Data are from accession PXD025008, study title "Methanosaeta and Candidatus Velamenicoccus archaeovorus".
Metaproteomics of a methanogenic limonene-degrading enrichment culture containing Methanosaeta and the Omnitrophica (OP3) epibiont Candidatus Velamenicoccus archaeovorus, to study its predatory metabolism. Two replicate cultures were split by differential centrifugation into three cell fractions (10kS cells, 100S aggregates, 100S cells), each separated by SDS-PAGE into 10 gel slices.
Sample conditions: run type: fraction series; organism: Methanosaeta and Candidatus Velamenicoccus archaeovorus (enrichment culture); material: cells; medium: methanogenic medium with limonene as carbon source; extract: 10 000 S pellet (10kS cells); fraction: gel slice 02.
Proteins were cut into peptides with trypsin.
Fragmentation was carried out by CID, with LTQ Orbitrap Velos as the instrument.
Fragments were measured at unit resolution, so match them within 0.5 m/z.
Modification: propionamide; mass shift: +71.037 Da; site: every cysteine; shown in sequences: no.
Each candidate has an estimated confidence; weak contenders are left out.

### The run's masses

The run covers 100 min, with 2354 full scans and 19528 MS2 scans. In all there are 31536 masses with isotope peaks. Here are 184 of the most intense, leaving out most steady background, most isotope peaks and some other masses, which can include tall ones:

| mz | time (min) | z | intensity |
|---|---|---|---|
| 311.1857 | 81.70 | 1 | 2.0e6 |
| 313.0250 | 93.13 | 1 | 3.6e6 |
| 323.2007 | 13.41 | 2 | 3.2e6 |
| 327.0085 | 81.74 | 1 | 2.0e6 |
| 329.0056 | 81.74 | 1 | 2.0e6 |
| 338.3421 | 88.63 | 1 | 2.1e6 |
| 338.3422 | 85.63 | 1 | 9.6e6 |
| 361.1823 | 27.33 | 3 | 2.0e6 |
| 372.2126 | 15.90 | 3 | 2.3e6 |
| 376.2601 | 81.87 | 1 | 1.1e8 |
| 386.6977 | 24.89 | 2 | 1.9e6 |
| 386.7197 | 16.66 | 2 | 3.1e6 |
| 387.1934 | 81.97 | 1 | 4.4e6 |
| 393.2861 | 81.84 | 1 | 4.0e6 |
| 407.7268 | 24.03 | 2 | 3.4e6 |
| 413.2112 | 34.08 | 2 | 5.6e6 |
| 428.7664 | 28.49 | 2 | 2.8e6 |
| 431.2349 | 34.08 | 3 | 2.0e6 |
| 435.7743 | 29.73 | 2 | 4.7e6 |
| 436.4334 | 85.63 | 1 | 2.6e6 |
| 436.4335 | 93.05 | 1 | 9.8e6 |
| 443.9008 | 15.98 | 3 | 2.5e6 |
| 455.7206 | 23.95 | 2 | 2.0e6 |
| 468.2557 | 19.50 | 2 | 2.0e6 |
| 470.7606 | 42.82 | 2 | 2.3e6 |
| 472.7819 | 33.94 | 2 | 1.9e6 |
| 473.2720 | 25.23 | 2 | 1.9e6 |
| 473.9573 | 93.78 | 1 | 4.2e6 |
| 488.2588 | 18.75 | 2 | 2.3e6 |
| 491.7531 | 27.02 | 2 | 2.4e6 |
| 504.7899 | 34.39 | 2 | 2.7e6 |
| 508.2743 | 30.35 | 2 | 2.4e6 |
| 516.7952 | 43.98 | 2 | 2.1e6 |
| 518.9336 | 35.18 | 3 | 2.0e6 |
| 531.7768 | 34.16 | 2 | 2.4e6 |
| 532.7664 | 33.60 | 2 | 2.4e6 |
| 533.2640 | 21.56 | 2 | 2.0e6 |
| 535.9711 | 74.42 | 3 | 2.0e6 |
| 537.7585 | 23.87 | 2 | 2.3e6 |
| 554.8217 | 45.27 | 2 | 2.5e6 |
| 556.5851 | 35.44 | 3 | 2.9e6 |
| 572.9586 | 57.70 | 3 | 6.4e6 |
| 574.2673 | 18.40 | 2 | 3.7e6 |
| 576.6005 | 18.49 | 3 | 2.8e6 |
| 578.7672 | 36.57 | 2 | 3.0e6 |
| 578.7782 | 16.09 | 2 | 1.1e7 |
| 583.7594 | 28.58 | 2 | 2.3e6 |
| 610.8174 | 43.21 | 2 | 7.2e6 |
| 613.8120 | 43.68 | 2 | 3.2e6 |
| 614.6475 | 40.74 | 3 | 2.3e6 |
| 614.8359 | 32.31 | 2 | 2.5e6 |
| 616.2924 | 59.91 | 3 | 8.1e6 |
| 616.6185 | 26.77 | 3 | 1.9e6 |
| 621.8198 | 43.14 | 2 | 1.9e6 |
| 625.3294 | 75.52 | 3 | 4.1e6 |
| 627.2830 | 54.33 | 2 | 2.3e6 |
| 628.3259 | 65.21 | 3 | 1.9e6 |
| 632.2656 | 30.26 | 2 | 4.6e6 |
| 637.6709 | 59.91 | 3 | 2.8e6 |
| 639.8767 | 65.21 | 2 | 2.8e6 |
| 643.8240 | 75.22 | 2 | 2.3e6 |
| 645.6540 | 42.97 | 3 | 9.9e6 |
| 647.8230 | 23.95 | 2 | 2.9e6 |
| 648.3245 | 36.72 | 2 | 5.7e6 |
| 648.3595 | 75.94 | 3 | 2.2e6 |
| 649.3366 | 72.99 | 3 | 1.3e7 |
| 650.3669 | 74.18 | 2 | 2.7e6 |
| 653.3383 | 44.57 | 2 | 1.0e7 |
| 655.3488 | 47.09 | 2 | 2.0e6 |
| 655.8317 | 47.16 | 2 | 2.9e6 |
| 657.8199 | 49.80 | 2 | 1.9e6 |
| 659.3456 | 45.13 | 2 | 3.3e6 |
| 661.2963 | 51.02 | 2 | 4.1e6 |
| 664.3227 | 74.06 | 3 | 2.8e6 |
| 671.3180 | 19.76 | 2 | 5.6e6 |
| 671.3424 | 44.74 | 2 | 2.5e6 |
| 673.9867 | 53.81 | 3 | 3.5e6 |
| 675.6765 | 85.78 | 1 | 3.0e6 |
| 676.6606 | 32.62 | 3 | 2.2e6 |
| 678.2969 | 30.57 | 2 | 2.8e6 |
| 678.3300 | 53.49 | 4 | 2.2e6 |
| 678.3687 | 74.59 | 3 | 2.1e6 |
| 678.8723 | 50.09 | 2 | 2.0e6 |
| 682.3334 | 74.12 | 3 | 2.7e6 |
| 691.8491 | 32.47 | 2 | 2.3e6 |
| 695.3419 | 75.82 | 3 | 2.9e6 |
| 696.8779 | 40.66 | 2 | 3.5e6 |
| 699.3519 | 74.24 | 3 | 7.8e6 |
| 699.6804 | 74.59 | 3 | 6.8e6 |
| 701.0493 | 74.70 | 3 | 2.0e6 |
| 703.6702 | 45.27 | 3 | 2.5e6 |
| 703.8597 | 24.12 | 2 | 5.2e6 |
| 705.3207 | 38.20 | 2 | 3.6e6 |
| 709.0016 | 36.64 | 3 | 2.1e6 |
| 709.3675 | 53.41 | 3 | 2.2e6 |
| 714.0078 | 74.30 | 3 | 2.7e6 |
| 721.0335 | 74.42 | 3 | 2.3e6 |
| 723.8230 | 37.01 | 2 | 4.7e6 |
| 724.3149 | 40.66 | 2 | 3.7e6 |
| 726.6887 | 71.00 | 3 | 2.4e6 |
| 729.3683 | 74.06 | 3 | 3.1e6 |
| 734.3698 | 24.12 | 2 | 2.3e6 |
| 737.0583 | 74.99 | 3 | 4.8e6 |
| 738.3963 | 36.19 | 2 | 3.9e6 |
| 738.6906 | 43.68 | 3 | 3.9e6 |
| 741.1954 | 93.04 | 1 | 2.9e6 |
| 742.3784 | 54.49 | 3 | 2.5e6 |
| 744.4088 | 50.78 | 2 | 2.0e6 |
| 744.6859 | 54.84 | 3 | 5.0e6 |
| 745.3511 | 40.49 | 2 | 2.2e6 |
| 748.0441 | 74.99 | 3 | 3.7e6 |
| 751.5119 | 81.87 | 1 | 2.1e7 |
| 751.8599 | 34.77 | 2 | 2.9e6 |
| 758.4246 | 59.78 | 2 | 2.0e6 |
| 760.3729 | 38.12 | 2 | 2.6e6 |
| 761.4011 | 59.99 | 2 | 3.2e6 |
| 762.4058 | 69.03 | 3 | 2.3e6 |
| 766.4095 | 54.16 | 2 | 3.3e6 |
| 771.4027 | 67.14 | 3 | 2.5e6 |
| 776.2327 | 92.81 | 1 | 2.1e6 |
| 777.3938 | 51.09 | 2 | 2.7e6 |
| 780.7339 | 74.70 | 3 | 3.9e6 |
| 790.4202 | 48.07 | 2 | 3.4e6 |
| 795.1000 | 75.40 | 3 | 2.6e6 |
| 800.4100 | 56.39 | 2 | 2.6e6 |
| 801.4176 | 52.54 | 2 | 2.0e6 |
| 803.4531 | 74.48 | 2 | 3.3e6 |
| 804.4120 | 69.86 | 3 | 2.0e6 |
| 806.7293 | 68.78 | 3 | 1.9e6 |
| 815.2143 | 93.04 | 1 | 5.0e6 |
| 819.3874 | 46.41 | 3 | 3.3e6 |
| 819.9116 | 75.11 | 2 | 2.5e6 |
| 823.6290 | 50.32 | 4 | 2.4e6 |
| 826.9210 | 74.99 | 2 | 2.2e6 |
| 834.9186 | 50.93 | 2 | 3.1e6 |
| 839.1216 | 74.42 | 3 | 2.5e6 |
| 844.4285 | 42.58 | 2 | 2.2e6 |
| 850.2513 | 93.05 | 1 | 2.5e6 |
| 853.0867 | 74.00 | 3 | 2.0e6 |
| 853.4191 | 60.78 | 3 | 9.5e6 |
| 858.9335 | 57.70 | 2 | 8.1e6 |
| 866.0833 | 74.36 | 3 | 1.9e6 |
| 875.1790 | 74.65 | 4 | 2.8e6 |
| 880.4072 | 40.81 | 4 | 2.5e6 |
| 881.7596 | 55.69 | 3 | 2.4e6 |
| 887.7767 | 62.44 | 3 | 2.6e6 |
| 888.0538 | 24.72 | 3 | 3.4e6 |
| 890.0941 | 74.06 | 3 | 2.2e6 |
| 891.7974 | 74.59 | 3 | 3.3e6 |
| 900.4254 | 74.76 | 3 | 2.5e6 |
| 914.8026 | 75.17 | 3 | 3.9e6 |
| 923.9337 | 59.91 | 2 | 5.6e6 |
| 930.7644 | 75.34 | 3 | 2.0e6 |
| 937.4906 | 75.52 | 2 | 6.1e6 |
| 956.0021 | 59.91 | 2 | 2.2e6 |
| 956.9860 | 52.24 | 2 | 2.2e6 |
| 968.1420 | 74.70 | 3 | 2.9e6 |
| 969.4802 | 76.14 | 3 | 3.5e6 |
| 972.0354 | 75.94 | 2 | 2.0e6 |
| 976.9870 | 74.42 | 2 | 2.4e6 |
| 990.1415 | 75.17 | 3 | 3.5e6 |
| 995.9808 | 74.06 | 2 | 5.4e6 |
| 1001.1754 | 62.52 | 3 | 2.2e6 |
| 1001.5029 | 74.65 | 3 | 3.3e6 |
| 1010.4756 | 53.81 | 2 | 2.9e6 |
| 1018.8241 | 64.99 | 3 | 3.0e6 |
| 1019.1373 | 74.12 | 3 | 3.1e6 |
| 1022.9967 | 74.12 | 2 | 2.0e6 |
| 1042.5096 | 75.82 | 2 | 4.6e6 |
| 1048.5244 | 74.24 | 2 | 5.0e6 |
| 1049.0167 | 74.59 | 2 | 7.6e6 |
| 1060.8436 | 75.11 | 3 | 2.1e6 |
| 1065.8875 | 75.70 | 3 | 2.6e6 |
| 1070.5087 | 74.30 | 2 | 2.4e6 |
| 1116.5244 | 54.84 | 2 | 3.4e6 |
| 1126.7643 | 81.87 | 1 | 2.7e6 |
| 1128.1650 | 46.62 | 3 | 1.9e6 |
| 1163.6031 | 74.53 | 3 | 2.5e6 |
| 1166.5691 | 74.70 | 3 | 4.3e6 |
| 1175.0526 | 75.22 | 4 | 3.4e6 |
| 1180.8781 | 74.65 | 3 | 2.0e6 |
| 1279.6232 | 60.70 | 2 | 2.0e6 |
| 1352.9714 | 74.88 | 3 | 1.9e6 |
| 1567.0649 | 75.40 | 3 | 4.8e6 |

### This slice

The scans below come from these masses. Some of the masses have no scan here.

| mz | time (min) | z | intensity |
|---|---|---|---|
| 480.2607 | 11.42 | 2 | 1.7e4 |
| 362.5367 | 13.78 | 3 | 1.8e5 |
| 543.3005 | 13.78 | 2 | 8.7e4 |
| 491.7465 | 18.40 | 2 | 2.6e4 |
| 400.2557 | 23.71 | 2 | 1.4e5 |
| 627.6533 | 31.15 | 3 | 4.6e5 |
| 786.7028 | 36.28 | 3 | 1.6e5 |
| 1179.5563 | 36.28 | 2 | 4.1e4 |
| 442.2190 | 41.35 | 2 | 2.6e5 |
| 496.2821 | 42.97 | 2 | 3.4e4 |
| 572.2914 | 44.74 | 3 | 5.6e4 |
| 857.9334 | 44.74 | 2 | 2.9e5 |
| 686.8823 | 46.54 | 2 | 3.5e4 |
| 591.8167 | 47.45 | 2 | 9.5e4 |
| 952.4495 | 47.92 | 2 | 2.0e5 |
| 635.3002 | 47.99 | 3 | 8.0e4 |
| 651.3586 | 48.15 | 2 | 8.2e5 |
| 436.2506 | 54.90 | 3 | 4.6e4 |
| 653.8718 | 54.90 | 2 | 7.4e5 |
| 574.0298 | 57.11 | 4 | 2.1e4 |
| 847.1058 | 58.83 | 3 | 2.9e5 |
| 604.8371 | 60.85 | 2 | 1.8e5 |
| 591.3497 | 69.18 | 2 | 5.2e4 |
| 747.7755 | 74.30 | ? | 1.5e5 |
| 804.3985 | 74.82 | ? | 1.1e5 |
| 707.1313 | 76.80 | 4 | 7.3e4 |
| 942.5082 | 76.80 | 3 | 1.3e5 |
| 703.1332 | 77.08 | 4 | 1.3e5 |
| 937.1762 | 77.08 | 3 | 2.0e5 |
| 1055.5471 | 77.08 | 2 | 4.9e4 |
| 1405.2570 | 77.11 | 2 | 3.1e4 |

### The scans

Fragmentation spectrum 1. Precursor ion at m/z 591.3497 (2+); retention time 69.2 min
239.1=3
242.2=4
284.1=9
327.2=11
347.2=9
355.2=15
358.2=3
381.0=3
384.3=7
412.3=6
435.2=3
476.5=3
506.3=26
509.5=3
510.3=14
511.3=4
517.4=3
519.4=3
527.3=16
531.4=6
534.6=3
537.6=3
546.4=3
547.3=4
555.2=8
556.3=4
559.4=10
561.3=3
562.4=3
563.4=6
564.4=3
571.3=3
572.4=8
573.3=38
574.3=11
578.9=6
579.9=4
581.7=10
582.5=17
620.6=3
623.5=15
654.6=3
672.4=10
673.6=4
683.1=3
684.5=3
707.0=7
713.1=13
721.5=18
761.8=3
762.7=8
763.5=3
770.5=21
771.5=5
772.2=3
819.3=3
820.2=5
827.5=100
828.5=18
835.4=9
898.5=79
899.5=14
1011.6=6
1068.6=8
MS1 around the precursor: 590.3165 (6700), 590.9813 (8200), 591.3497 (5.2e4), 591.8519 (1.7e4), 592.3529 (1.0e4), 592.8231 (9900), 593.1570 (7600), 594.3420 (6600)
Matches:
#1 LGIAGFIYSLK (confidence 99%)
Assignments:
* 347.2 = y3 +SLK
* 510.3 = y4 +Y
* 623.5 = y5 +I
* 770.5 = y6 +F
* 827.5 = y7 +G
* 898.5 = y8 +A
* 1011.6 = y9 +I
* 506.3 = y9^2+
* 1068.6 = y10 +G
* 284.1 = b3 +LGI
* 355.2 = b4 +A
* 412.3 = b5 +G
* 559.4 = b6 +F
* 672.4 = b7 +I
* 835.4 = b8 +Y
* 242.2 = y2-H2O
* 327.2 = a4
* 384.3 = a5
* 531.4 = a6
* 582.5 = p-H2O^2+
* 511.3 = y4 13C
* 673.6 = b7 13C
* 771.5 = y6 13C
* 828.5 = y7 13C
* 899.5 = y8 13C

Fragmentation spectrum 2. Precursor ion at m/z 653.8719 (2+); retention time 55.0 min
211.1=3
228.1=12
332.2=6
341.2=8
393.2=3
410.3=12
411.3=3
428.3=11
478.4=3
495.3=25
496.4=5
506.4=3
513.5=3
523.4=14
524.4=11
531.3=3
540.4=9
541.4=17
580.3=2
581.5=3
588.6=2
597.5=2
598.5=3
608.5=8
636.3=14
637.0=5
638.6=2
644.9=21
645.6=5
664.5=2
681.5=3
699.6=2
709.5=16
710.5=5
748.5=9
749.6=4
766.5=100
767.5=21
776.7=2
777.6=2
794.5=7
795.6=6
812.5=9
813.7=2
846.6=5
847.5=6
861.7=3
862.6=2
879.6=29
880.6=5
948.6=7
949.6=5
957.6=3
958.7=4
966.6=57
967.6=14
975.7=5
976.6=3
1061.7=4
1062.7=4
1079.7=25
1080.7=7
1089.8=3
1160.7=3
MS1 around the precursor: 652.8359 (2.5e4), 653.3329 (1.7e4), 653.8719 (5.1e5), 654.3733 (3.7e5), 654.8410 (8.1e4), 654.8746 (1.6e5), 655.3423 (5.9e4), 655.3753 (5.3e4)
Matches:
#1 LNISLGTLYNAK (confidence 99%)
Assignments:
* 332.2 = y3 +NAK
* 495.3 = y4 +Y
* 608.5 = y5 +L
* 709.5 = y6 +T
* 766.5 = y7 +G
* 879.6 = y8 +L
* 966.6 = y9 +S
* 1079.7 = y10 +I
* 540.4 = y10^2+
* 597.5 = y11^2+ +N
* 228.1 = b2 +LN
* 341.2 = b3 +I
* 428.3 = b4 +S
* 541.4 = b5 +L
* 598.5 = b6 +G
* 699.6 = b7 +T
* 812.5 = b8 +L
* 975.7 = b9 +Y
* 1089.8 = b10 +N
* 1160.7 = b11 +A
* 748.5 = y7-H2O
* 948.6 = y9-H2O
* 211.1 = b2-NH3
* 410.3 = b4-H2O
* 523.4 = b5-H2O
* 580.3 = b6-H2O
* 681.5 = b7-H2O
* 794.5 = b8-H2O
* 957.6 = b9-H2O
* 958.7 = b9-NH3
* 644.9 = p-H2O^2+
* 496.4 = y4 13C
* 710.5 = y6 13C
* 749.6 = y7-H2O 13C
* 767.5 = y7 13C
* 813.7 = b8 13C
* 880.6 = y8 13C
* 967.6 = y9 13C
* 976.6 = b9 13C
* 1080.7 = y10 13C

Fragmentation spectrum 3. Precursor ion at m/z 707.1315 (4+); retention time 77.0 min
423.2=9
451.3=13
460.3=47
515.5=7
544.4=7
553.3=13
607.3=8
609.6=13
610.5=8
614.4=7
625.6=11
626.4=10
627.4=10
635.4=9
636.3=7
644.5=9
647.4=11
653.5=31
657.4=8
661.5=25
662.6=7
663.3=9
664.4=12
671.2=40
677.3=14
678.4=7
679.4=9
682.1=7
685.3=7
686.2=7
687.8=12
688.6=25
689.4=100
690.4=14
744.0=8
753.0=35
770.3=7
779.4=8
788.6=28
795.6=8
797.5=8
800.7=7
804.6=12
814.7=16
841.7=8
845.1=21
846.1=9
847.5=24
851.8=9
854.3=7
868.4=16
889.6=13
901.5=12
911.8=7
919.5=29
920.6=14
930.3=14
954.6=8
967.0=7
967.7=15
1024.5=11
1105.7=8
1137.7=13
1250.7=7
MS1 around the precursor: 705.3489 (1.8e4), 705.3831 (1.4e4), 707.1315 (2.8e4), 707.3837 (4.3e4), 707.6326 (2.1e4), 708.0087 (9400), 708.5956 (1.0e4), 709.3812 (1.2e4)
Matches:
#1 DGLVEIGLAVGIIAAQSIGEPGTQLTM(ox)R (confidence 99%)
Assignments:
* 423.2 = y3 +TM(ox)R
* 664.4 = y5 +QL
* 919.5 = y8 +PGT
* 460.3 = y8^2+
* 1105.7 = y10 +GE
* 553.3 = y10^2+
* 653.5 = y12^2+ +SI
* 753.0 = y14^2+ +AQ
* 788.6 = y15^2+ +A
* 845.1 = y16^2+ +I
* 930.3 = y18^2+ +GI
* 627.4 = b6
* 797.5 = b8 +GL
* 868.4 = b9 +A
* 967.7 = b10 +V
* 1024.5 = b11 +G
* 1137.7 = b12 +I
* 1250.7 = b13 +I
* 661.5 = b14^2+ +A
* 804.6 = b17^2+ +AQS
* 889.6 = b19^2+ +IG
* 647.4 = y5-NH3
* 744.0 = y14-H2O^2+
* 795.6 = b17-H2O^2+
* 779.4 = b8-H2O or y15-H2O^2+
* 901.5 = y17^2+ or y8-H2O
* 920.6 = y8 13C

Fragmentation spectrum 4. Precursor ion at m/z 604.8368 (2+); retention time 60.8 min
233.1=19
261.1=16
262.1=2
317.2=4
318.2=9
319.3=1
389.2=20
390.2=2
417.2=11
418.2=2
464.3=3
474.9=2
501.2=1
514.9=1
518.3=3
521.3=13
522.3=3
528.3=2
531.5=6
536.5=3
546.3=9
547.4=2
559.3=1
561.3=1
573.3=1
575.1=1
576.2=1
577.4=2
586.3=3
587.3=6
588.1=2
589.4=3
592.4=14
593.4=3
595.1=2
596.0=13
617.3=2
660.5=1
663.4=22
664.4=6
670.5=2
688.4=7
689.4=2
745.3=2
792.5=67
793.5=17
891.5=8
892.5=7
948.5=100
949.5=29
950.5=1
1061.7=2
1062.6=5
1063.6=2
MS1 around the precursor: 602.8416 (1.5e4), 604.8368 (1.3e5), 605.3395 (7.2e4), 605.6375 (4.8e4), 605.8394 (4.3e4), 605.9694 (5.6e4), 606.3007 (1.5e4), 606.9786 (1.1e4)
Matches:
#1 FLGVEAAGFGLK (confidence 99%)
Assignments:
* 317.2 = y3 +GLK
* 464.3 = y4 +F
* 521.3 = y5 +G
* 592.4 = y6 +A
* 663.4 = y7 +A
* 792.5 = y8 +E
* 891.5 = y9 +V
* 948.5 = y10 +G
* 474.9 = y10^2+
* 531.5 = y11^2+ +L
* 261.1 = b2 +FL
* 318.2 = b3 +G
* 417.2 = b4 +V
* 546.3 = b5 +E
* 617.3 = b6 +A
* 688.4 = b7 +A
* 745.3 = b8 +G
* 892.5 = b9 +F
* 949.5 = b10 +G
* 1062.6 = b11 +L
* 233.1 = a2
* 389.2 = a4
* 518.3 = a5
* 589.4 = a6
* 596.0 = p-H2O^2+
* 418.2 = b4 13C
* 522.3 = y5 13C
* 547.4 = b5 13C
* 593.4 = y6 13C
* 664.4 = y7 13C
* 689.4 = b7 13C
* 793.5 = y8 13C
* 950.5 = b10 13C
* 1063.6 = b11 13C

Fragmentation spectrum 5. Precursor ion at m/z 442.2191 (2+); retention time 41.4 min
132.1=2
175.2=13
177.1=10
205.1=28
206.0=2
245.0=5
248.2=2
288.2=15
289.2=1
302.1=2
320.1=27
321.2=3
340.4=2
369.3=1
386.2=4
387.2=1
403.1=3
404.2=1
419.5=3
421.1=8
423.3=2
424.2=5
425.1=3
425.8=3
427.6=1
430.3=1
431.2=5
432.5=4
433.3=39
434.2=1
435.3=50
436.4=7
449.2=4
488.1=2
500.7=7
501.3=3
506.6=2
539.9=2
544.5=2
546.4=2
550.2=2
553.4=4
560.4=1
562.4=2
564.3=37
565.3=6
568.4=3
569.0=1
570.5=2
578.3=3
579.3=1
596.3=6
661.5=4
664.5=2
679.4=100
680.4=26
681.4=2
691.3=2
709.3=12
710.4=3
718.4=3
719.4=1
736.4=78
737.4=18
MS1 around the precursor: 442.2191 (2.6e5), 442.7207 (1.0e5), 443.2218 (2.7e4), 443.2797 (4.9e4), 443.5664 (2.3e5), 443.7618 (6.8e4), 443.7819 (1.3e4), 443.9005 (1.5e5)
Matches:
#1 FGDEFIR (confidence 99%)
Assignments:
* 175.2 = y1 +R
* 288.2 = y2 +I
* 435.3 = y3 +F
* 564.3 = y4 +E
* 679.4 = y5 +D
* 736.4 = y6 +G
* 205.1 = b2 +FG
* 320.1 = b3 +D
* 449.2 = b4 +E
* 596.3 = b5 +F
* 709.3 = b6 +I
* 546.4 = y4-H2O
* 718.4 = y6-H2O
* 431.2 = b4-H2O
* 578.3 = b5-H2O
* 691.3 = b6-H2O
* 177.1 = a2
* 433.3 = p-H2O^2+
* 436.4 = y3 13C
* 565.3 = y4 13C
* 579.3 = b5-H2O 13C
* 680.4 = y5 13C
* 710.4 = b6 13C
* 737.4 = y6 13C

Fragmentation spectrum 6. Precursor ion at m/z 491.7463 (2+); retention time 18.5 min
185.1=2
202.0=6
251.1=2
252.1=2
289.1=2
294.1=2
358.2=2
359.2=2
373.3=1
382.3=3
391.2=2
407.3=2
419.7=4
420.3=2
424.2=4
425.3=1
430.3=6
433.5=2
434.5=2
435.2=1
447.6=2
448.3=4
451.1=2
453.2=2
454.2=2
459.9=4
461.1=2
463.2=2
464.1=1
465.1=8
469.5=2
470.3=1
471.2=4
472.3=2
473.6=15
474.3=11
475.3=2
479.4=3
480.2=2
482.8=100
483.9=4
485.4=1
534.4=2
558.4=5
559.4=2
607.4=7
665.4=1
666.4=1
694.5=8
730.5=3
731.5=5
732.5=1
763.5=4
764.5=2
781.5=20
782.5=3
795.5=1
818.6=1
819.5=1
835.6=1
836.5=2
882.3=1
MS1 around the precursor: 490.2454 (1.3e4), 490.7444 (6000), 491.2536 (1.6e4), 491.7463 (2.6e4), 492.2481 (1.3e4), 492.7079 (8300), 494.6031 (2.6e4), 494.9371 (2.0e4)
Matches:
#1 SNSSLSLM(ox)K (confidence 99%)
Assignments:
* 294.1 = y2 +M(ox)K
* 607.4 = y5 +LSL
* 694.5 = y6 +S
* 781.5 = y7 +S
* 448.3 = y8^2+ +N
* 202.0 = b2 +SN
* 289.1 = b3 +S
* 763.5 = y7-H2O
* 471.2 = b5-H2O
* 558.4 = b6-H2O
* 482.8 = p-H2O^2+
* 782.5 = y7 13C

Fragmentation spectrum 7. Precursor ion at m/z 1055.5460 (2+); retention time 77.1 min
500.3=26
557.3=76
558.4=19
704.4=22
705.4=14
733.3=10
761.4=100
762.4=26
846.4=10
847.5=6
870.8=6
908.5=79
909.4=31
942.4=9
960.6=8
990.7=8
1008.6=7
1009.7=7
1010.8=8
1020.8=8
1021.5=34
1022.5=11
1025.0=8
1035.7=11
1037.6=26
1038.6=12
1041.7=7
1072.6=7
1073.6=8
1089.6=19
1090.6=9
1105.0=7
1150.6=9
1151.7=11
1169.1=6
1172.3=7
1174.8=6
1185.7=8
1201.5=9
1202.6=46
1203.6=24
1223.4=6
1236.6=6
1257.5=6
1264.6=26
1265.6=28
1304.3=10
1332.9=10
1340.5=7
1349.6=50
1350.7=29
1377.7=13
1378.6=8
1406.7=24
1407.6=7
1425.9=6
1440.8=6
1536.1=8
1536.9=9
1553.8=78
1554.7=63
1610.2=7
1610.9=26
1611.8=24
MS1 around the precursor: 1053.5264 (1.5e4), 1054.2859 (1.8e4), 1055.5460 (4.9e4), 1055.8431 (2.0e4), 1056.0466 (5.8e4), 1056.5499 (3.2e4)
Matches:
#1 YIVEEVINEIFGFGPIDR (confidence 99%)
Assignments:
* 500.3 = y4
* 557.3 = y5 +G
* 704.4 = y6 +F
* 761.4 = y7 +G
* 908.5 = y8 +F
* 1021.5 = y9 +I
* 1150.6 = y10 +E
* 1264.6 = y11 +N
* 1377.7 = y12 +I
* 733.3 = b6
* 846.4 = b7 +I
* 960.6 = b8 +N
* 1089.6 = b9 +E
* 1202.6 = b10 +I
* 1349.6 = b11 +F
* 1406.7 = b12 +G
* 1553.8 = b13 +F
* 1610.9 = b14 +G
* 942.4 = b8-H2O
* 1072.6 = b9-NH3
* 558.4 = y5 13C
* 762.4 = y7 13C
* 847.5 = b7 13C
* 909.4 = y8 13C
* 1022.5 = y9 13C
* 1090.6 = b9 13C
* 1203.6 = b10 13C
* 1350.7 = b11 13C
* 1378.6 = y12 13C
* 1407.6 = b12 13C
* 1554.7 = b13 13C
* 1611.8 = b14 13C

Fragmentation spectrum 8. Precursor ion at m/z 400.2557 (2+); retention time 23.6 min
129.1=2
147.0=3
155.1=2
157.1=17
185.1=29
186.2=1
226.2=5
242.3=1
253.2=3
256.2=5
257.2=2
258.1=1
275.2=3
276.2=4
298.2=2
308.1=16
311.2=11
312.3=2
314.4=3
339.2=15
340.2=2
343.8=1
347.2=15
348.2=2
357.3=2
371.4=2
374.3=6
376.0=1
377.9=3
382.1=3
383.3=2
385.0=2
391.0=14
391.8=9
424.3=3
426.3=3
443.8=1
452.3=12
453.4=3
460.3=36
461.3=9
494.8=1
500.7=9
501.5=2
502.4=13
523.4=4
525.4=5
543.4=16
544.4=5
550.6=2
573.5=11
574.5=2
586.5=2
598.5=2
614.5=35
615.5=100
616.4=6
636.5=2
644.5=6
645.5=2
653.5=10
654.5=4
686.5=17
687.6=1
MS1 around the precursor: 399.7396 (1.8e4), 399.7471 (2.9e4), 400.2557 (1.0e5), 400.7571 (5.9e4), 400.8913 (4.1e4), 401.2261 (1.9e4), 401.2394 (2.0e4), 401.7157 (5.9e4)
Matches:
#1 LALQVQK (confidence 99%)
Assignments:
* 147.0 = y1 +K
* 275.2 = y2 +Q
* 374.3 = y3 +V
* 502.4 = y4 +Q
* 615.5 = y5 +L
* 686.5 = y6 +A
* 185.1 = b2 +LA
* 298.2 = b3 +L
* 426.3 = b4 +Q
* 525.4 = b5 +V
* 653.5 = b6 +Q
* 598.5 = y5-NH3
* 157.1 = a2
* 616.4 = y5 13C
* 654.5 = b6 13C
* 687.6 = y6 13C

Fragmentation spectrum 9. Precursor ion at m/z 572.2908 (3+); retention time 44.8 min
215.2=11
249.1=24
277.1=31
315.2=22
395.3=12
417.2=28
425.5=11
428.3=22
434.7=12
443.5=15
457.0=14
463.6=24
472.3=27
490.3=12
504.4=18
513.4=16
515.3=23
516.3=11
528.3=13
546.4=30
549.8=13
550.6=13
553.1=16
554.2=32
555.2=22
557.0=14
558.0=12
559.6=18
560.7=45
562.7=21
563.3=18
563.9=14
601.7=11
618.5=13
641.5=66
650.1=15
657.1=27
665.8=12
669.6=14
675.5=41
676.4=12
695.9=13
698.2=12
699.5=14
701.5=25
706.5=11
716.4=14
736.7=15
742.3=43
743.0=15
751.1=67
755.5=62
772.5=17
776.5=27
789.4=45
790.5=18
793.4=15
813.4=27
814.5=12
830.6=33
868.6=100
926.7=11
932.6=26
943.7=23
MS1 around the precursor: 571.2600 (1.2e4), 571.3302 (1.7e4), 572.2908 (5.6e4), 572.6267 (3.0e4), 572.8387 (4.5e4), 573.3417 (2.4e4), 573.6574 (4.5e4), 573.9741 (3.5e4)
Matches:
#1 TIAVQADNLNEELER (confidence 99%)
Assignments:
* 417.2 = y3 +LER
* 546.4 = y4 +E
* 675.5 = y5 +E
* 789.4 = y6 +N
* 395.3 = y6^2+
* 665.8 = y11^2+
* 751.1 = y13^2+ +AV
* 215.2 = b2 +TI
* 513.4 = b5 +AVQ
* 813.4 = b8 +ADN
* 650.1 = b12^2+
* 528.3 = y4-H2O
* 706.5 = b13^2+ or y12-H2O^2+
* 676.4 = y5 13C
* 790.5 = y6 13C
* 814.5 = b8 13C

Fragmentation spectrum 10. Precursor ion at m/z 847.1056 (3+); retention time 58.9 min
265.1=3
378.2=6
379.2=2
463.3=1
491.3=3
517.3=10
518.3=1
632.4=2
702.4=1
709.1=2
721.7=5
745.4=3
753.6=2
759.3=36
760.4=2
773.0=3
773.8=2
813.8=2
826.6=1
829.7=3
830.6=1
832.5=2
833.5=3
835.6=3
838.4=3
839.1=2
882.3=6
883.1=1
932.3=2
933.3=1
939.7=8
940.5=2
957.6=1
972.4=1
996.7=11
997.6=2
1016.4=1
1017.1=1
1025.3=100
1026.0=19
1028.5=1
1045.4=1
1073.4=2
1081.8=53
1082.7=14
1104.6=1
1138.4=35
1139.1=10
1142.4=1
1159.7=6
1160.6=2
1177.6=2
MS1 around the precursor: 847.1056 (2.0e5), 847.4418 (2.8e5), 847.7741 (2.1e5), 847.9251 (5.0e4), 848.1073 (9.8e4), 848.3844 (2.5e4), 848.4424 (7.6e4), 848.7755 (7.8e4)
Matches:
#1 TYLIGNDAFQESDVTGITRPITK (confidence 90%)
Assignments:
* 773.0 = y14^2+
* 882.3 = y16^2+ +AF
* 939.7 = y17^2+ +D
* 996.7 = y18^2+ +N
* 1025.3 = y19^2+ +G
* 1081.8 = y20^2+ +I
* 721.7 = y20^3+
* 1138.4 = y21^2+ +L
* 265.1 = b2 +TY
* 378.2 = b3 +L
* 491.3 = b4 +I
* 759.3 = y21^3+ or b7-H2O
* 379.2 = b3 13C

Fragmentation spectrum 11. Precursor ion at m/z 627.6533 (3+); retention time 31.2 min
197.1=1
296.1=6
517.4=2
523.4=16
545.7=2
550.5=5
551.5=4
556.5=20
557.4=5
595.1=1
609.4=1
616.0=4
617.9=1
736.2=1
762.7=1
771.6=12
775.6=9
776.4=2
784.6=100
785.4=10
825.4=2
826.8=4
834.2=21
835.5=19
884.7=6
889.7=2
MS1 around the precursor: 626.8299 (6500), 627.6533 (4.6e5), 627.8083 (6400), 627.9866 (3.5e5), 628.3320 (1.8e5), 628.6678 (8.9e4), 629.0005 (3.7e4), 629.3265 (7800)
Matches:
#1 ITVPSTDRNTGTTGTGFR (confidence 60%)
Assignments:
* 784.6 = y15^2+
* 523.4 = y15^3+
* 834.2 = y16^2+ +V
* 556.5 = y16^3+
* 884.7 = y17^2+ +T
* 775.6 = y15-H2O^2+
* 296.1 = b3-H2O
* 771.6 = b16-H2O^2+

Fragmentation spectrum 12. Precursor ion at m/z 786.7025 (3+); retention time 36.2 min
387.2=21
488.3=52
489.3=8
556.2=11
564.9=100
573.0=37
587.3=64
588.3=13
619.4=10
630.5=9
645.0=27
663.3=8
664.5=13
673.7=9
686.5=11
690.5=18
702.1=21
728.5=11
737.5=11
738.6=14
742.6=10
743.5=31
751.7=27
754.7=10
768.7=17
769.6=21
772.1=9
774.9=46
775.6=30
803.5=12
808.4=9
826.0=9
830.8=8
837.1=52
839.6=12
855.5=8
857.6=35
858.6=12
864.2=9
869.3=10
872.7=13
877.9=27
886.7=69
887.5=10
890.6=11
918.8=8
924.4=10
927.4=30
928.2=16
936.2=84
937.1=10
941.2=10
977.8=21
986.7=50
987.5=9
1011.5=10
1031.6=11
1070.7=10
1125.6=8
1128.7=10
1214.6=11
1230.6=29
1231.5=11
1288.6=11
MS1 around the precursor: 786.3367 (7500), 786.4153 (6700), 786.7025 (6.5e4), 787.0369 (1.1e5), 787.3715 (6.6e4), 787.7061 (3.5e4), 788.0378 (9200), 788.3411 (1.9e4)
Matches:
#1 TGSSGYQTTQNYGGVNGVVTPDR (confidence 99%)
Assignments:
* 387.2 = y3 +PDR
* 488.3 = y4 +T
* 587.3 = y5 +V
* 686.5 = y6 +V
* 743.5 = y7 +G
* 857.6 = y8 +N
* 1070.7 = y11 +GGV
* 738.6 = y14^2+ +QNY
* 1011.5 = b10
* 1125.6 = b11 +N
* 1288.6 = b12 +Y
* 645.0 = b12^2+
* 702.1 = b14^2+ +GG
* 751.7 = b15^2+ +V
* 808.4 = b16^2+ +N
* 837.1 = b17^2+ +G
* 886.7 = b18^2+ +V
* 936.2 = b19^2+ +V
* 986.7 = b20^2+ +T
* 663.3 = b7-H2O
* 742.6 = b15-H2O^2+
* 839.6 = y16^2+ or y8-H2O
* 489.3 = y4 13C
* 588.3 = y5 13C
* 858.6 = y8 13C

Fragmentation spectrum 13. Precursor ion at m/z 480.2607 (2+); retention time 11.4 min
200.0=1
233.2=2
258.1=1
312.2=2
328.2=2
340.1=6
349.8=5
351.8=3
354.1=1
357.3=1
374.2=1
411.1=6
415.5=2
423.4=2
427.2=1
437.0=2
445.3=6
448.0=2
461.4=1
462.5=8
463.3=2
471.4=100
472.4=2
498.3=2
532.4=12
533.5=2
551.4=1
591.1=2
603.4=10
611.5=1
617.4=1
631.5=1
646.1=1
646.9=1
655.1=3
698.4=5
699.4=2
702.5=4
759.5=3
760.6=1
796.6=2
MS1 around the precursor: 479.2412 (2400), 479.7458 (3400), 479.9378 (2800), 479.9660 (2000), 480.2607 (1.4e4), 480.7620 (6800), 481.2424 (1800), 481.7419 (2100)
Matches:
#1 QEVASAQVK (confidence 90%)
Assignments:
* 445.3 = y4
* 532.4 = y5 +S
* 603.4 = y6 +A
* 702.5 = y7 +V
* 351.8 = y7^2+
* 340.1 = b3-NH3
* 411.1 = b4-NH3
* 498.3 = b5-NH3
* 796.6 = b8-NH3
* 471.4 = p-H2O^2+
* 533.5 = y5 13C

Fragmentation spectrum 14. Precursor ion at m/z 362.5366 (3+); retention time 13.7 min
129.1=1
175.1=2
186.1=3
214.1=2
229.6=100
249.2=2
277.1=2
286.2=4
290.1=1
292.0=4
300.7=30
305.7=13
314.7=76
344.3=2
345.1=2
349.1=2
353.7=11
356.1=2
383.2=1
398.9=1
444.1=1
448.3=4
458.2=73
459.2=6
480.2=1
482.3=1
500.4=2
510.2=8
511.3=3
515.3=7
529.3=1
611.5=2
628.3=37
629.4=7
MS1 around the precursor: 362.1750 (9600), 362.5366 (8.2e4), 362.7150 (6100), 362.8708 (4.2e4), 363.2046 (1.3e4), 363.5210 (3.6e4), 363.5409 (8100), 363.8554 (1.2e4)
Matches:
#1 VKESALPADR (confidence 99%)
Assignments:
* 175.1 = y1 +R
* 458.2 = y4 +PAD
* 229.6 = y4^2+
* 286.2 = y5^2+ +L
* 515.3 = b5
* 628.3 = b6 +L
* 314.7 = b6^2+
* 305.7 = b6-H2O^2+
* 459.2 = y4 13C
* 629.4 = b6 13C

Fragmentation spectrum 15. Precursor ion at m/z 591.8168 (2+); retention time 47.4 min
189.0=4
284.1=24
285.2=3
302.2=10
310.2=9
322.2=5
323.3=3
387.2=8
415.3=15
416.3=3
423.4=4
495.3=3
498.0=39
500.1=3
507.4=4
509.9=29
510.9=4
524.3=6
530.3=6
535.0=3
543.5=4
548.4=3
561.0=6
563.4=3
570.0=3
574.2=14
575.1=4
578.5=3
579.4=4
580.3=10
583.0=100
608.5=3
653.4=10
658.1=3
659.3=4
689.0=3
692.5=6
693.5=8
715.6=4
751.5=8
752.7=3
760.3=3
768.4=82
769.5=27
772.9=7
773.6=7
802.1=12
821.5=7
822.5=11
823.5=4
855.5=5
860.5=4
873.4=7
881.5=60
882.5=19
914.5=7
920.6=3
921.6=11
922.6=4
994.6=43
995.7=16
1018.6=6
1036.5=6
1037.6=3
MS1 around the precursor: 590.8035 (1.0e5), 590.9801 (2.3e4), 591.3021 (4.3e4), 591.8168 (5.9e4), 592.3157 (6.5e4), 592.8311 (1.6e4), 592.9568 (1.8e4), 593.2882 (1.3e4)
Matches:
#1 STLIDETLYK (confidence 99%)
Assignments:
* 310.2 = y2 +YK
* 423.4 = y3 +L
* 524.3 = y4 +T
* 653.4 = y5 +E
* 768.4 = y6 +D
* 881.5 = y7 +I
* 994.6 = y8 +L
* 498.0 = y8^2+
* 548.4 = y9^2+ +T
* 189.0 = b2 +ST
* 302.2 = b3 +L
* 415.3 = b4 +I
* 530.3 = b5 +D
* 659.3 = b6 +E
* 760.3 = b7 +T
* 873.4 = b8 +L
* 1036.5 = b9 +Y
* 507.4 = y4-NH3
* 284.1 = b3-H2O
* 855.5 = b8-H2O
* 1018.6 = b9-H2O
* 387.2 = a4
* 583.0 = p-H2O^2+
* 416.3 = b4 13C
* 769.5 = y6 13C
* 882.5 = y7 13C
* 995.7 = y8 13C
* 1037.6 = b9 13C

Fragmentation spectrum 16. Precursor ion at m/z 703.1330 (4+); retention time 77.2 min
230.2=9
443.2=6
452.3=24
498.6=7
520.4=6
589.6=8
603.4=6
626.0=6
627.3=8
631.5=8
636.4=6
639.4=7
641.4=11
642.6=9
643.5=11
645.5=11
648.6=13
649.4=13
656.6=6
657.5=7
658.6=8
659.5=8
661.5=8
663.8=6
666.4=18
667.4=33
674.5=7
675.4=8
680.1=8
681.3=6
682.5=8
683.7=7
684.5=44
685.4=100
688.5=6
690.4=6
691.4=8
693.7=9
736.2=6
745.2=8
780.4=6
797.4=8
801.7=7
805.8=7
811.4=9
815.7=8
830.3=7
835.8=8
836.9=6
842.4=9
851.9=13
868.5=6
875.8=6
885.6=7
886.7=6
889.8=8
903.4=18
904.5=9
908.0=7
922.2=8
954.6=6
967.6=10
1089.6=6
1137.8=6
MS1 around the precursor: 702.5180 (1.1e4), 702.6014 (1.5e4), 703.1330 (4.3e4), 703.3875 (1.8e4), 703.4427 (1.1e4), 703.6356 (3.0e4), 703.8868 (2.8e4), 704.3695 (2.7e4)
Against scan 3, the neutral mass is about 15.99 Da lighter. Shared peaks include that scan's b6, b8, b9, b10, b12, b14^2+ and b19^2+. Moved by the same mass, divided by the ion's charge: that scan's y5 to 648.6, y8 to 903.4, y8^2+ to 452.3, y10 to 1089.6, y12^2+ to 645.5.
Matches:
#1 DGLVEIGLAVGIIAAQSIGEPGTQLTMR (confidence 90%)
Assignments:
* 520.4 = y4
* 648.6 = y5 +Q
* 903.4 = y8 +PGT
* 452.3 = y8^2+
* 1089.6 = y10 +GE
* 645.5 = y12^2+ +SI
* 745.2 = y14^2+ +AQ
* 922.2 = y18^2+
* 627.3 = b6
* 684.5 = b7 +G
* 797.4 = b8 +L
* 868.5 = b9 +A
* 967.6 = b10 +V
* 1137.8 = b12 +GI
* 661.5 = b14^2+ +IA
* 889.8 = b19^2+
* 631.5 = y5-NH3
* 666.4 = b7-H2O
* 904.5 = y8 13C

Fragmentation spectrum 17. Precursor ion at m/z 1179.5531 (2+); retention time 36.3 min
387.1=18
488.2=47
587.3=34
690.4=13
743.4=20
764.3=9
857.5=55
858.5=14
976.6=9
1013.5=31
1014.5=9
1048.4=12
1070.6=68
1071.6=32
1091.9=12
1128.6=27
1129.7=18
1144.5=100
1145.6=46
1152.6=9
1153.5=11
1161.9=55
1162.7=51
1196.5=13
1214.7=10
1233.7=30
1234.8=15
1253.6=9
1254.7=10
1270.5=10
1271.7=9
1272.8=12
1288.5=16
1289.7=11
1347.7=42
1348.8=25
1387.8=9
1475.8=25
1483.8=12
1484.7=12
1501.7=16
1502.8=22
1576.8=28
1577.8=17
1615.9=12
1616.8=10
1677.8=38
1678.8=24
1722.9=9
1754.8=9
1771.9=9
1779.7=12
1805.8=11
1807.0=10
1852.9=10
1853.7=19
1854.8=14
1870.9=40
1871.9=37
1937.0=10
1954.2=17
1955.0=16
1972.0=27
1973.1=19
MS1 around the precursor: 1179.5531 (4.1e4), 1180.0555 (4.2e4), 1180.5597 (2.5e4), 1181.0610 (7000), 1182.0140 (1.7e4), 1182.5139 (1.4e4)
Same neutral mass as scan 12, in a different charge state and at about the same time. Recurring here: scan 12's b12, y3, y4, y5, y7, y8 and y11.
Matches:
#1 TGSSGYQTTQNYGGVNGVVTPDR (confidence 99%)
Assignments:
* 387.1 = y3 +PDR
* 488.2 = y4 +T
* 587.3 = y5 +V
* 743.4 = y7 +GV
* 857.5 = y8 +N
* 1013.5 = y10 +GV
* 1070.6 = y11 +G
* 1233.7 = y12 +Y
* 1347.7 = y13 +N
* 1475.8 = y14 +Q
* 1576.8 = y15 +T
* 1677.8 = y16 +T
* 1805.8 = y17 +Q
* 1288.5 = b12
* 1501.7 = b15 +GGV
* 1771.9 = b18 +NGV
* 1870.9 = b19 +V
* 1972.0 = b20 +T
* 764.3 = b8-H2O
* 1270.5 = b12-H2O
* 1484.7 = b15-NH3
* 1754.8 = b18-NH3
* 1852.9 = b19-H2O
* 858.5 = y8 13C
* 1014.5 = y10 13C
* 1071.6 = y11 13C
* 1234.8 = y12 13C
* 1271.7 = b12-H2O 13C
* 1348.8 = y13 13C
* 1577.8 = y15 13C
* 1678.8 = y16 13C
* 1807.0 = y17 13C
* 1871.9 = b19 13C
* 1973.1 = b20 13C

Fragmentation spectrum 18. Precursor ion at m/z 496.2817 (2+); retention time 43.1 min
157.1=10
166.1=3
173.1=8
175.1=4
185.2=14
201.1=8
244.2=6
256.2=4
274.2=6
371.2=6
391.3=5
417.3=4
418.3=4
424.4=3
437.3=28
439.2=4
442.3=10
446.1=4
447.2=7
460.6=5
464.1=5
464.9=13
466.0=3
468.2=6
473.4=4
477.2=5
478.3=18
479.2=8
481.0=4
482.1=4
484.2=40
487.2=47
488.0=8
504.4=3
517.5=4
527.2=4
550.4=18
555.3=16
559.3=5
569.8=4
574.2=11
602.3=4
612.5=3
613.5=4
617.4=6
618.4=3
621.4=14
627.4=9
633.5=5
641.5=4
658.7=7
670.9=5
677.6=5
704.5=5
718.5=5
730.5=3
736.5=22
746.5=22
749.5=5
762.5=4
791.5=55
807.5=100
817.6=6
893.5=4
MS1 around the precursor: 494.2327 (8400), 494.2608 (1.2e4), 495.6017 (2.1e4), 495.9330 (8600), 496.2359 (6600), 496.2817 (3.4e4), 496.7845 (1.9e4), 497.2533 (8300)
Matches:
#1 AIADALYVR (confidence 99%)
Assignments:
* 175.1 = y1 +R
* 274.2 = y2 +V
* 437.3 = y3 +Y
* 550.4 = y4 +L
* 621.4 = y5 +A
* 736.5 = y6 +D
* 807.5 = y7 +A
* 185.2 = b2 +AI
* 256.2 = b3 +A
* 371.2 = b4 +D
* 442.3 = b5 +A
* 555.3 = b6 +L
* 817.6 = b8 +YV
* 157.1 = a2 or y1-H2O
* 487.2 = p-H2O^2+

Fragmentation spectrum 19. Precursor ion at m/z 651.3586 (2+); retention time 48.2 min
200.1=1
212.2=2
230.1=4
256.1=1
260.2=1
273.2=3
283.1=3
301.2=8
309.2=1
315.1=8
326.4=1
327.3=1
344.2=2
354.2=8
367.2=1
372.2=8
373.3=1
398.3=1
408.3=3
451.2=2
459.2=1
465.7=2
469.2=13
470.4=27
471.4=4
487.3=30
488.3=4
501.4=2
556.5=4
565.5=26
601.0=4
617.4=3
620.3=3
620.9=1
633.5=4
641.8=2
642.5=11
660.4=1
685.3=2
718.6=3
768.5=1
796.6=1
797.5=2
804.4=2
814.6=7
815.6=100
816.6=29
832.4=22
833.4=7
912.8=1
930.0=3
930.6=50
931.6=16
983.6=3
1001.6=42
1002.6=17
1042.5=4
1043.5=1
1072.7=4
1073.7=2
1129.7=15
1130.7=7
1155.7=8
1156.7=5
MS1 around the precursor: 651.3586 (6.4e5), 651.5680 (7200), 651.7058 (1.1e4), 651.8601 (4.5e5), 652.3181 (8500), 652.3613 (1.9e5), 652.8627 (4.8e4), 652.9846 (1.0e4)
Matches: no confident match

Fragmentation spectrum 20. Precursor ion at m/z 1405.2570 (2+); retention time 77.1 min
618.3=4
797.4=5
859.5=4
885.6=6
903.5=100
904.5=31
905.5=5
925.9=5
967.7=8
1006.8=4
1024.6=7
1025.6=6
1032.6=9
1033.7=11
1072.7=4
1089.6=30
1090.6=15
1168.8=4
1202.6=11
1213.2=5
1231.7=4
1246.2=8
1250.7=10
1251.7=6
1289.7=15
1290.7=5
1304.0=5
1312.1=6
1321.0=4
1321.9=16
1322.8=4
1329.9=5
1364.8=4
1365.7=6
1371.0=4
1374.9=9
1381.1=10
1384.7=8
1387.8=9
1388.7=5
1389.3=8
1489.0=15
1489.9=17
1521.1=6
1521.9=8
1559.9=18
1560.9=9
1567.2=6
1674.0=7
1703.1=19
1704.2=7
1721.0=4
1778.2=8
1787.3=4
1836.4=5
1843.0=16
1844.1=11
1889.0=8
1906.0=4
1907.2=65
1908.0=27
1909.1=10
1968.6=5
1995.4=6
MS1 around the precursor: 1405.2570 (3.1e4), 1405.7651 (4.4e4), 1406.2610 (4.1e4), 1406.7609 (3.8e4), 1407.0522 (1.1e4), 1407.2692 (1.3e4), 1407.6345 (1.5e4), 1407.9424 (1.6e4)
Same neutral mass as scan 16, in a different charge state and at about the same time. Shared peaks include scan 16's b8, b10, y8 and y10.
Matches:
#1 DGLVEIGLAVGIIAAQSIGEPGTQLTMR (confidence 90%)
Assignments:
* 903.5 = y8
* 1032.6 = y9 +E
* 1089.6 = y10 +G
* 1202.6 = y11 +I
* 1289.7 = y12 +S
* 1489.0 = y14 +AQ
* 1559.9 = y15 +A
* 1843.0 = y18 +GII
* 1213.2 = y24^2+
* 797.4 = b8
* 967.7 = b10 +AV
* 1024.6 = b11 +G
* 1250.7 = b13 +II
* 1321.9 = b14 +A
* 1521.1 = b16 +AQ
* 1721.0 = b18 +SI
* 1778.2 = b19 +G
* 1907.2 = b20 +E
* 885.6 = y8-H2O
* 1072.7 = y10-NH3
* 1006.8 = b11-H2O
* 1304.0 = b14-H2O
* 1374.9 = b15-H2O
* 1703.1 = b18-H2O
* 1889.0 = b20-H2O
* 1364.8 = a15
* 904.5 = y8 13C
* 1090.6 = y10 13C
* 1251.7 = b13 13C
* 1290.7 = y12 13C
* 1322.8 = b14 13C
* 1489.9 = y14 13C
* 1560.9 = y15 13C
* 1844.1 = y18 13C
* 1908.0 = b20 13C

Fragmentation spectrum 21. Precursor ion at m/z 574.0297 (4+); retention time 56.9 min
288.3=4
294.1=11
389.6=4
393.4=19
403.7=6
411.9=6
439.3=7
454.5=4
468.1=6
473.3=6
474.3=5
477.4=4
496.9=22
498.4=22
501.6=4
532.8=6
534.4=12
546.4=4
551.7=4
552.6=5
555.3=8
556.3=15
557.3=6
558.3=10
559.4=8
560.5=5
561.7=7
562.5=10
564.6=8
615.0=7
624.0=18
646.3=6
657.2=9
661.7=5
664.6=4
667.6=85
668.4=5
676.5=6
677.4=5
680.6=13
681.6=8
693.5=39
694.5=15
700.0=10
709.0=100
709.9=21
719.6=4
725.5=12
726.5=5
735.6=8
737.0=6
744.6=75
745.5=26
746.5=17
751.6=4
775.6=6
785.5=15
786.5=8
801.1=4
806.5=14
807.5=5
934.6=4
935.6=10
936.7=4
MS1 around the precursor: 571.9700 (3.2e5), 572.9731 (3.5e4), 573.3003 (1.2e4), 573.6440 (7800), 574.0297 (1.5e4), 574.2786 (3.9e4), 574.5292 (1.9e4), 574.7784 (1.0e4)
Matches:
#1 HLLLTDIAGLEDHHGDM(ox)DFK (confidence 99%)
Assignments:
* 294.1 = y2 +FK
* 556.3 = y4 +M(ox)D
* 624.0 = y10^2+
* 680.6 = y11^2+ +L
* 709.0 = y12^2+ +G
* 744.6 = y13^2+ +A
* 496.9 = y13^3+
* 801.1 = y14^2+ +I
* 534.4 = y14^3+
* 477.4 = b4
* 693.5 = b6 +TD
* 806.5 = b7 +I
* 934.6 = b9 +AG
* 667.6 = b18^3+
* 700.0 = y12-H2O^2+
* 557.3 = y4 13C
* 694.5 = b6 13C
* 807.5 = b7 13C

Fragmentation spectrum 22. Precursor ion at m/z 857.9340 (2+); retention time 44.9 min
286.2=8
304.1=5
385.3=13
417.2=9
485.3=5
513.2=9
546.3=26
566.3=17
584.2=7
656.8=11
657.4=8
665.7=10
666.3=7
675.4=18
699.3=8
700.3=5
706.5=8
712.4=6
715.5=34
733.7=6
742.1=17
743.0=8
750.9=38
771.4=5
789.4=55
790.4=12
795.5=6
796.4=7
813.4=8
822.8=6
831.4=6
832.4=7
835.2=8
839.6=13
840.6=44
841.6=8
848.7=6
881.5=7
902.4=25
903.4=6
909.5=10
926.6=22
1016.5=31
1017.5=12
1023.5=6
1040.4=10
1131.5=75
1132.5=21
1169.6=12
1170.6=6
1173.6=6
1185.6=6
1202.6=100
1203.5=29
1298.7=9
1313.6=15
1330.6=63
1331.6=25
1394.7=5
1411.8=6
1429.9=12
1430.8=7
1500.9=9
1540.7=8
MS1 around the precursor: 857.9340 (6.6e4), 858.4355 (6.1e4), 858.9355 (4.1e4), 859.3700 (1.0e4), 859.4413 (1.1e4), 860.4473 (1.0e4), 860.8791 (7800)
The same neutral mass as scan 9, at another charge and at about the same time. The peaks in common include that scan's b5, b8, y3, y4, y5, y6, y11^2+ and y13^2+.
Matches:
#1 TIAVQADNLNEELER (confidence 99%)
Assignments:
* 304.1 = y2 +ER
* 417.2 = y3 +L
* 546.3 = y4 +E
* 675.4 = y5 +E
* 789.4 = y6 +N
* 902.4 = y7 +L
* 1016.5 = y8 +N
* 1131.5 = y9 +D
* 1202.6 = y10 +A
* 1330.6 = y11 +Q
* 665.7 = y11^2+
* 1429.9 = y12 +V
* 715.5 = y12^2+
* 1500.9 = y13 +A
* 750.9 = y13^2+
* 385.3 = b4
* 513.2 = b5 +Q
* 584.2 = b6 +A
* 699.3 = b7 +D
* 813.4 = b8 +N
* 926.6 = b9 +L
* 1040.4 = b10 +N
* 1169.6 = b11 +E
* 1298.7 = b12 +E
* 1411.8 = b13 +L
* 1540.7 = b14 +E
* 771.4 = y6-H2O
* 1185.6 = y10-NH3
* 1313.6 = y11-NH3
* 706.5 = y12-H2O^2+
* 742.1 = y13-H2O^2+
* 566.3 = b6-H2O
* 795.5 = b8-H2O
* 796.4 = b8-NH3
* 909.5 = b9-NH3
* 1023.5 = b10-NH3
* 1394.7 = b13-NH3
* 485.3 = a5
* 790.4 = y6 13C
* 903.4 = y7 13C
* 1017.5 = y8 13C
* 1132.5 = y9 13C
* 1170.6 = b11 13C
* 1203.5 = y10 13C
* 1331.6 = y11 13C
* 1430.8 = y12 13C

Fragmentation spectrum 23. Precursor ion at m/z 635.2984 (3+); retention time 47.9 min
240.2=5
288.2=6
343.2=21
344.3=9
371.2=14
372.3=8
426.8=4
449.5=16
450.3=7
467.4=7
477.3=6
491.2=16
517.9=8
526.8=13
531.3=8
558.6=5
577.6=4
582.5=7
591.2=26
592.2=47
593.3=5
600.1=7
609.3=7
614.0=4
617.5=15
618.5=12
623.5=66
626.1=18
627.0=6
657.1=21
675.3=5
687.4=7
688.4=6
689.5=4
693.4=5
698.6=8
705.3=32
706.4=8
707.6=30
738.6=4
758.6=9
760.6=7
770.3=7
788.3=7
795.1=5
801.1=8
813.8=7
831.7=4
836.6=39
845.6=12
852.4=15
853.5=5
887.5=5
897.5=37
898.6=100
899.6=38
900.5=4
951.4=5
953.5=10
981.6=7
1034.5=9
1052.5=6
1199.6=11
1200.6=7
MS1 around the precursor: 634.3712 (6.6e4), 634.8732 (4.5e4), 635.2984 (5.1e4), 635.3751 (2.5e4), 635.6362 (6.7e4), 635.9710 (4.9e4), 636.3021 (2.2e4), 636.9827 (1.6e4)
Matches:
#1 LTATDGQTYTFITDNDK (confidence 90%)
Assignments:
* 491.2 = y4
* 592.2 = y5 +T
* 705.3 = y6 +I
* 852.4 = y7 +F
* 426.8 = y7^2+
* 953.5 = y8 +T
* 477.3 = y8^2+
* 609.3 = y10^2+ +TY
* 845.6 = y15^2+
* 788.3 = b8
* 951.4 = b9 +Y
* 1052.5 = b10 +T
* 526.8 = b10^2+
* 1199.6 = b11 +F
* 657.1 = b12^2+ +I
* 707.6 = b13^2+ +T
* 836.6 = y15-H2O^2+
* 467.4 = b9-H2O^2+
* 1034.5 = b10-H2O
* 517.9 = b10-H2O^2+
* 591.2 = b11-H2O^2+
* 531.3 = a6
* 593.3 = y5 13C
* 706.4 = y6 13C
* 853.5 = y7 13C

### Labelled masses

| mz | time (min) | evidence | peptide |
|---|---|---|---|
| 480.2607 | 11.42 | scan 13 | QEVASAQVK |
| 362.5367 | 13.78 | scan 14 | VKESALPADR |
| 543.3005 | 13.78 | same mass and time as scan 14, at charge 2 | VKESALPADR |
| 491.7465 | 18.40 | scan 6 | SNSSLSLM(ox)K |
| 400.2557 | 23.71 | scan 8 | LALQVQK |
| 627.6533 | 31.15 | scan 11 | ITVPSTDRNTGTTGTGFR (uncertain) |
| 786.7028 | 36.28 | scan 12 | TGSSGYQTTQNYGGVNGVVTPDR |
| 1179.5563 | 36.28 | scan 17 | TGSSGYQTTQNYGGVNGVVTPDR |
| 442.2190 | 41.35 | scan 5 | FGDEFIR |
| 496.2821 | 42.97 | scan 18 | AIADALYVR |
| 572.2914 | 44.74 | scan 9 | TIAVQADNLNEELER |
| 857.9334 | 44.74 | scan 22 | TIAVQADNLNEELER |
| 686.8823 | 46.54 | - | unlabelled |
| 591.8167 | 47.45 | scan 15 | STLIDETLYK |
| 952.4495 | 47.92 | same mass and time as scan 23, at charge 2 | LTATDGQTYTFITDNDK |
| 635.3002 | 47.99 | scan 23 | LTATDGQTYTFITDNDK |
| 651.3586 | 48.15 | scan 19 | unlabelled |
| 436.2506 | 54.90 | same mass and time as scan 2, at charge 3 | LNISLGTLYNAK |
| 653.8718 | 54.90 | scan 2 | LNISLGTLYNAK |
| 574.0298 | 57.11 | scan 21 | HLLLTDIAGLEDHHGDM(ox)DFK |
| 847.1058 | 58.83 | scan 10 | TYLIGNDAFQESDVTGITRPITK |
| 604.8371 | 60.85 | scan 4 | FLGVEAAGFGLK |
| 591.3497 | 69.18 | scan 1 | LGIAGFIYSLK |
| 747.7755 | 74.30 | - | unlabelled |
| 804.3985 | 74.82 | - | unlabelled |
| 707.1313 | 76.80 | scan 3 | DGLVEIGLAVGIIAAQSIGEPGTQLTM(ox)R |
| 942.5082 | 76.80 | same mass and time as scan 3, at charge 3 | DGLVEIGLAVGIIAAQSIGEPGTQLTM(ox)R |
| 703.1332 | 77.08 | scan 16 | DGLVEIGLAVGIIAAQSIGEPGTQLTMR |
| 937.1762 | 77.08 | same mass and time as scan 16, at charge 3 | DGLVEIGLAVGIIAAQSIGEPGTQLTMR |
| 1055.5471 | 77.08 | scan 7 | YIVEEVINEIFGFGPIDR |
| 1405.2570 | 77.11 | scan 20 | DGLVEIGLAVGIIAAQSIGEPGTQLTMR |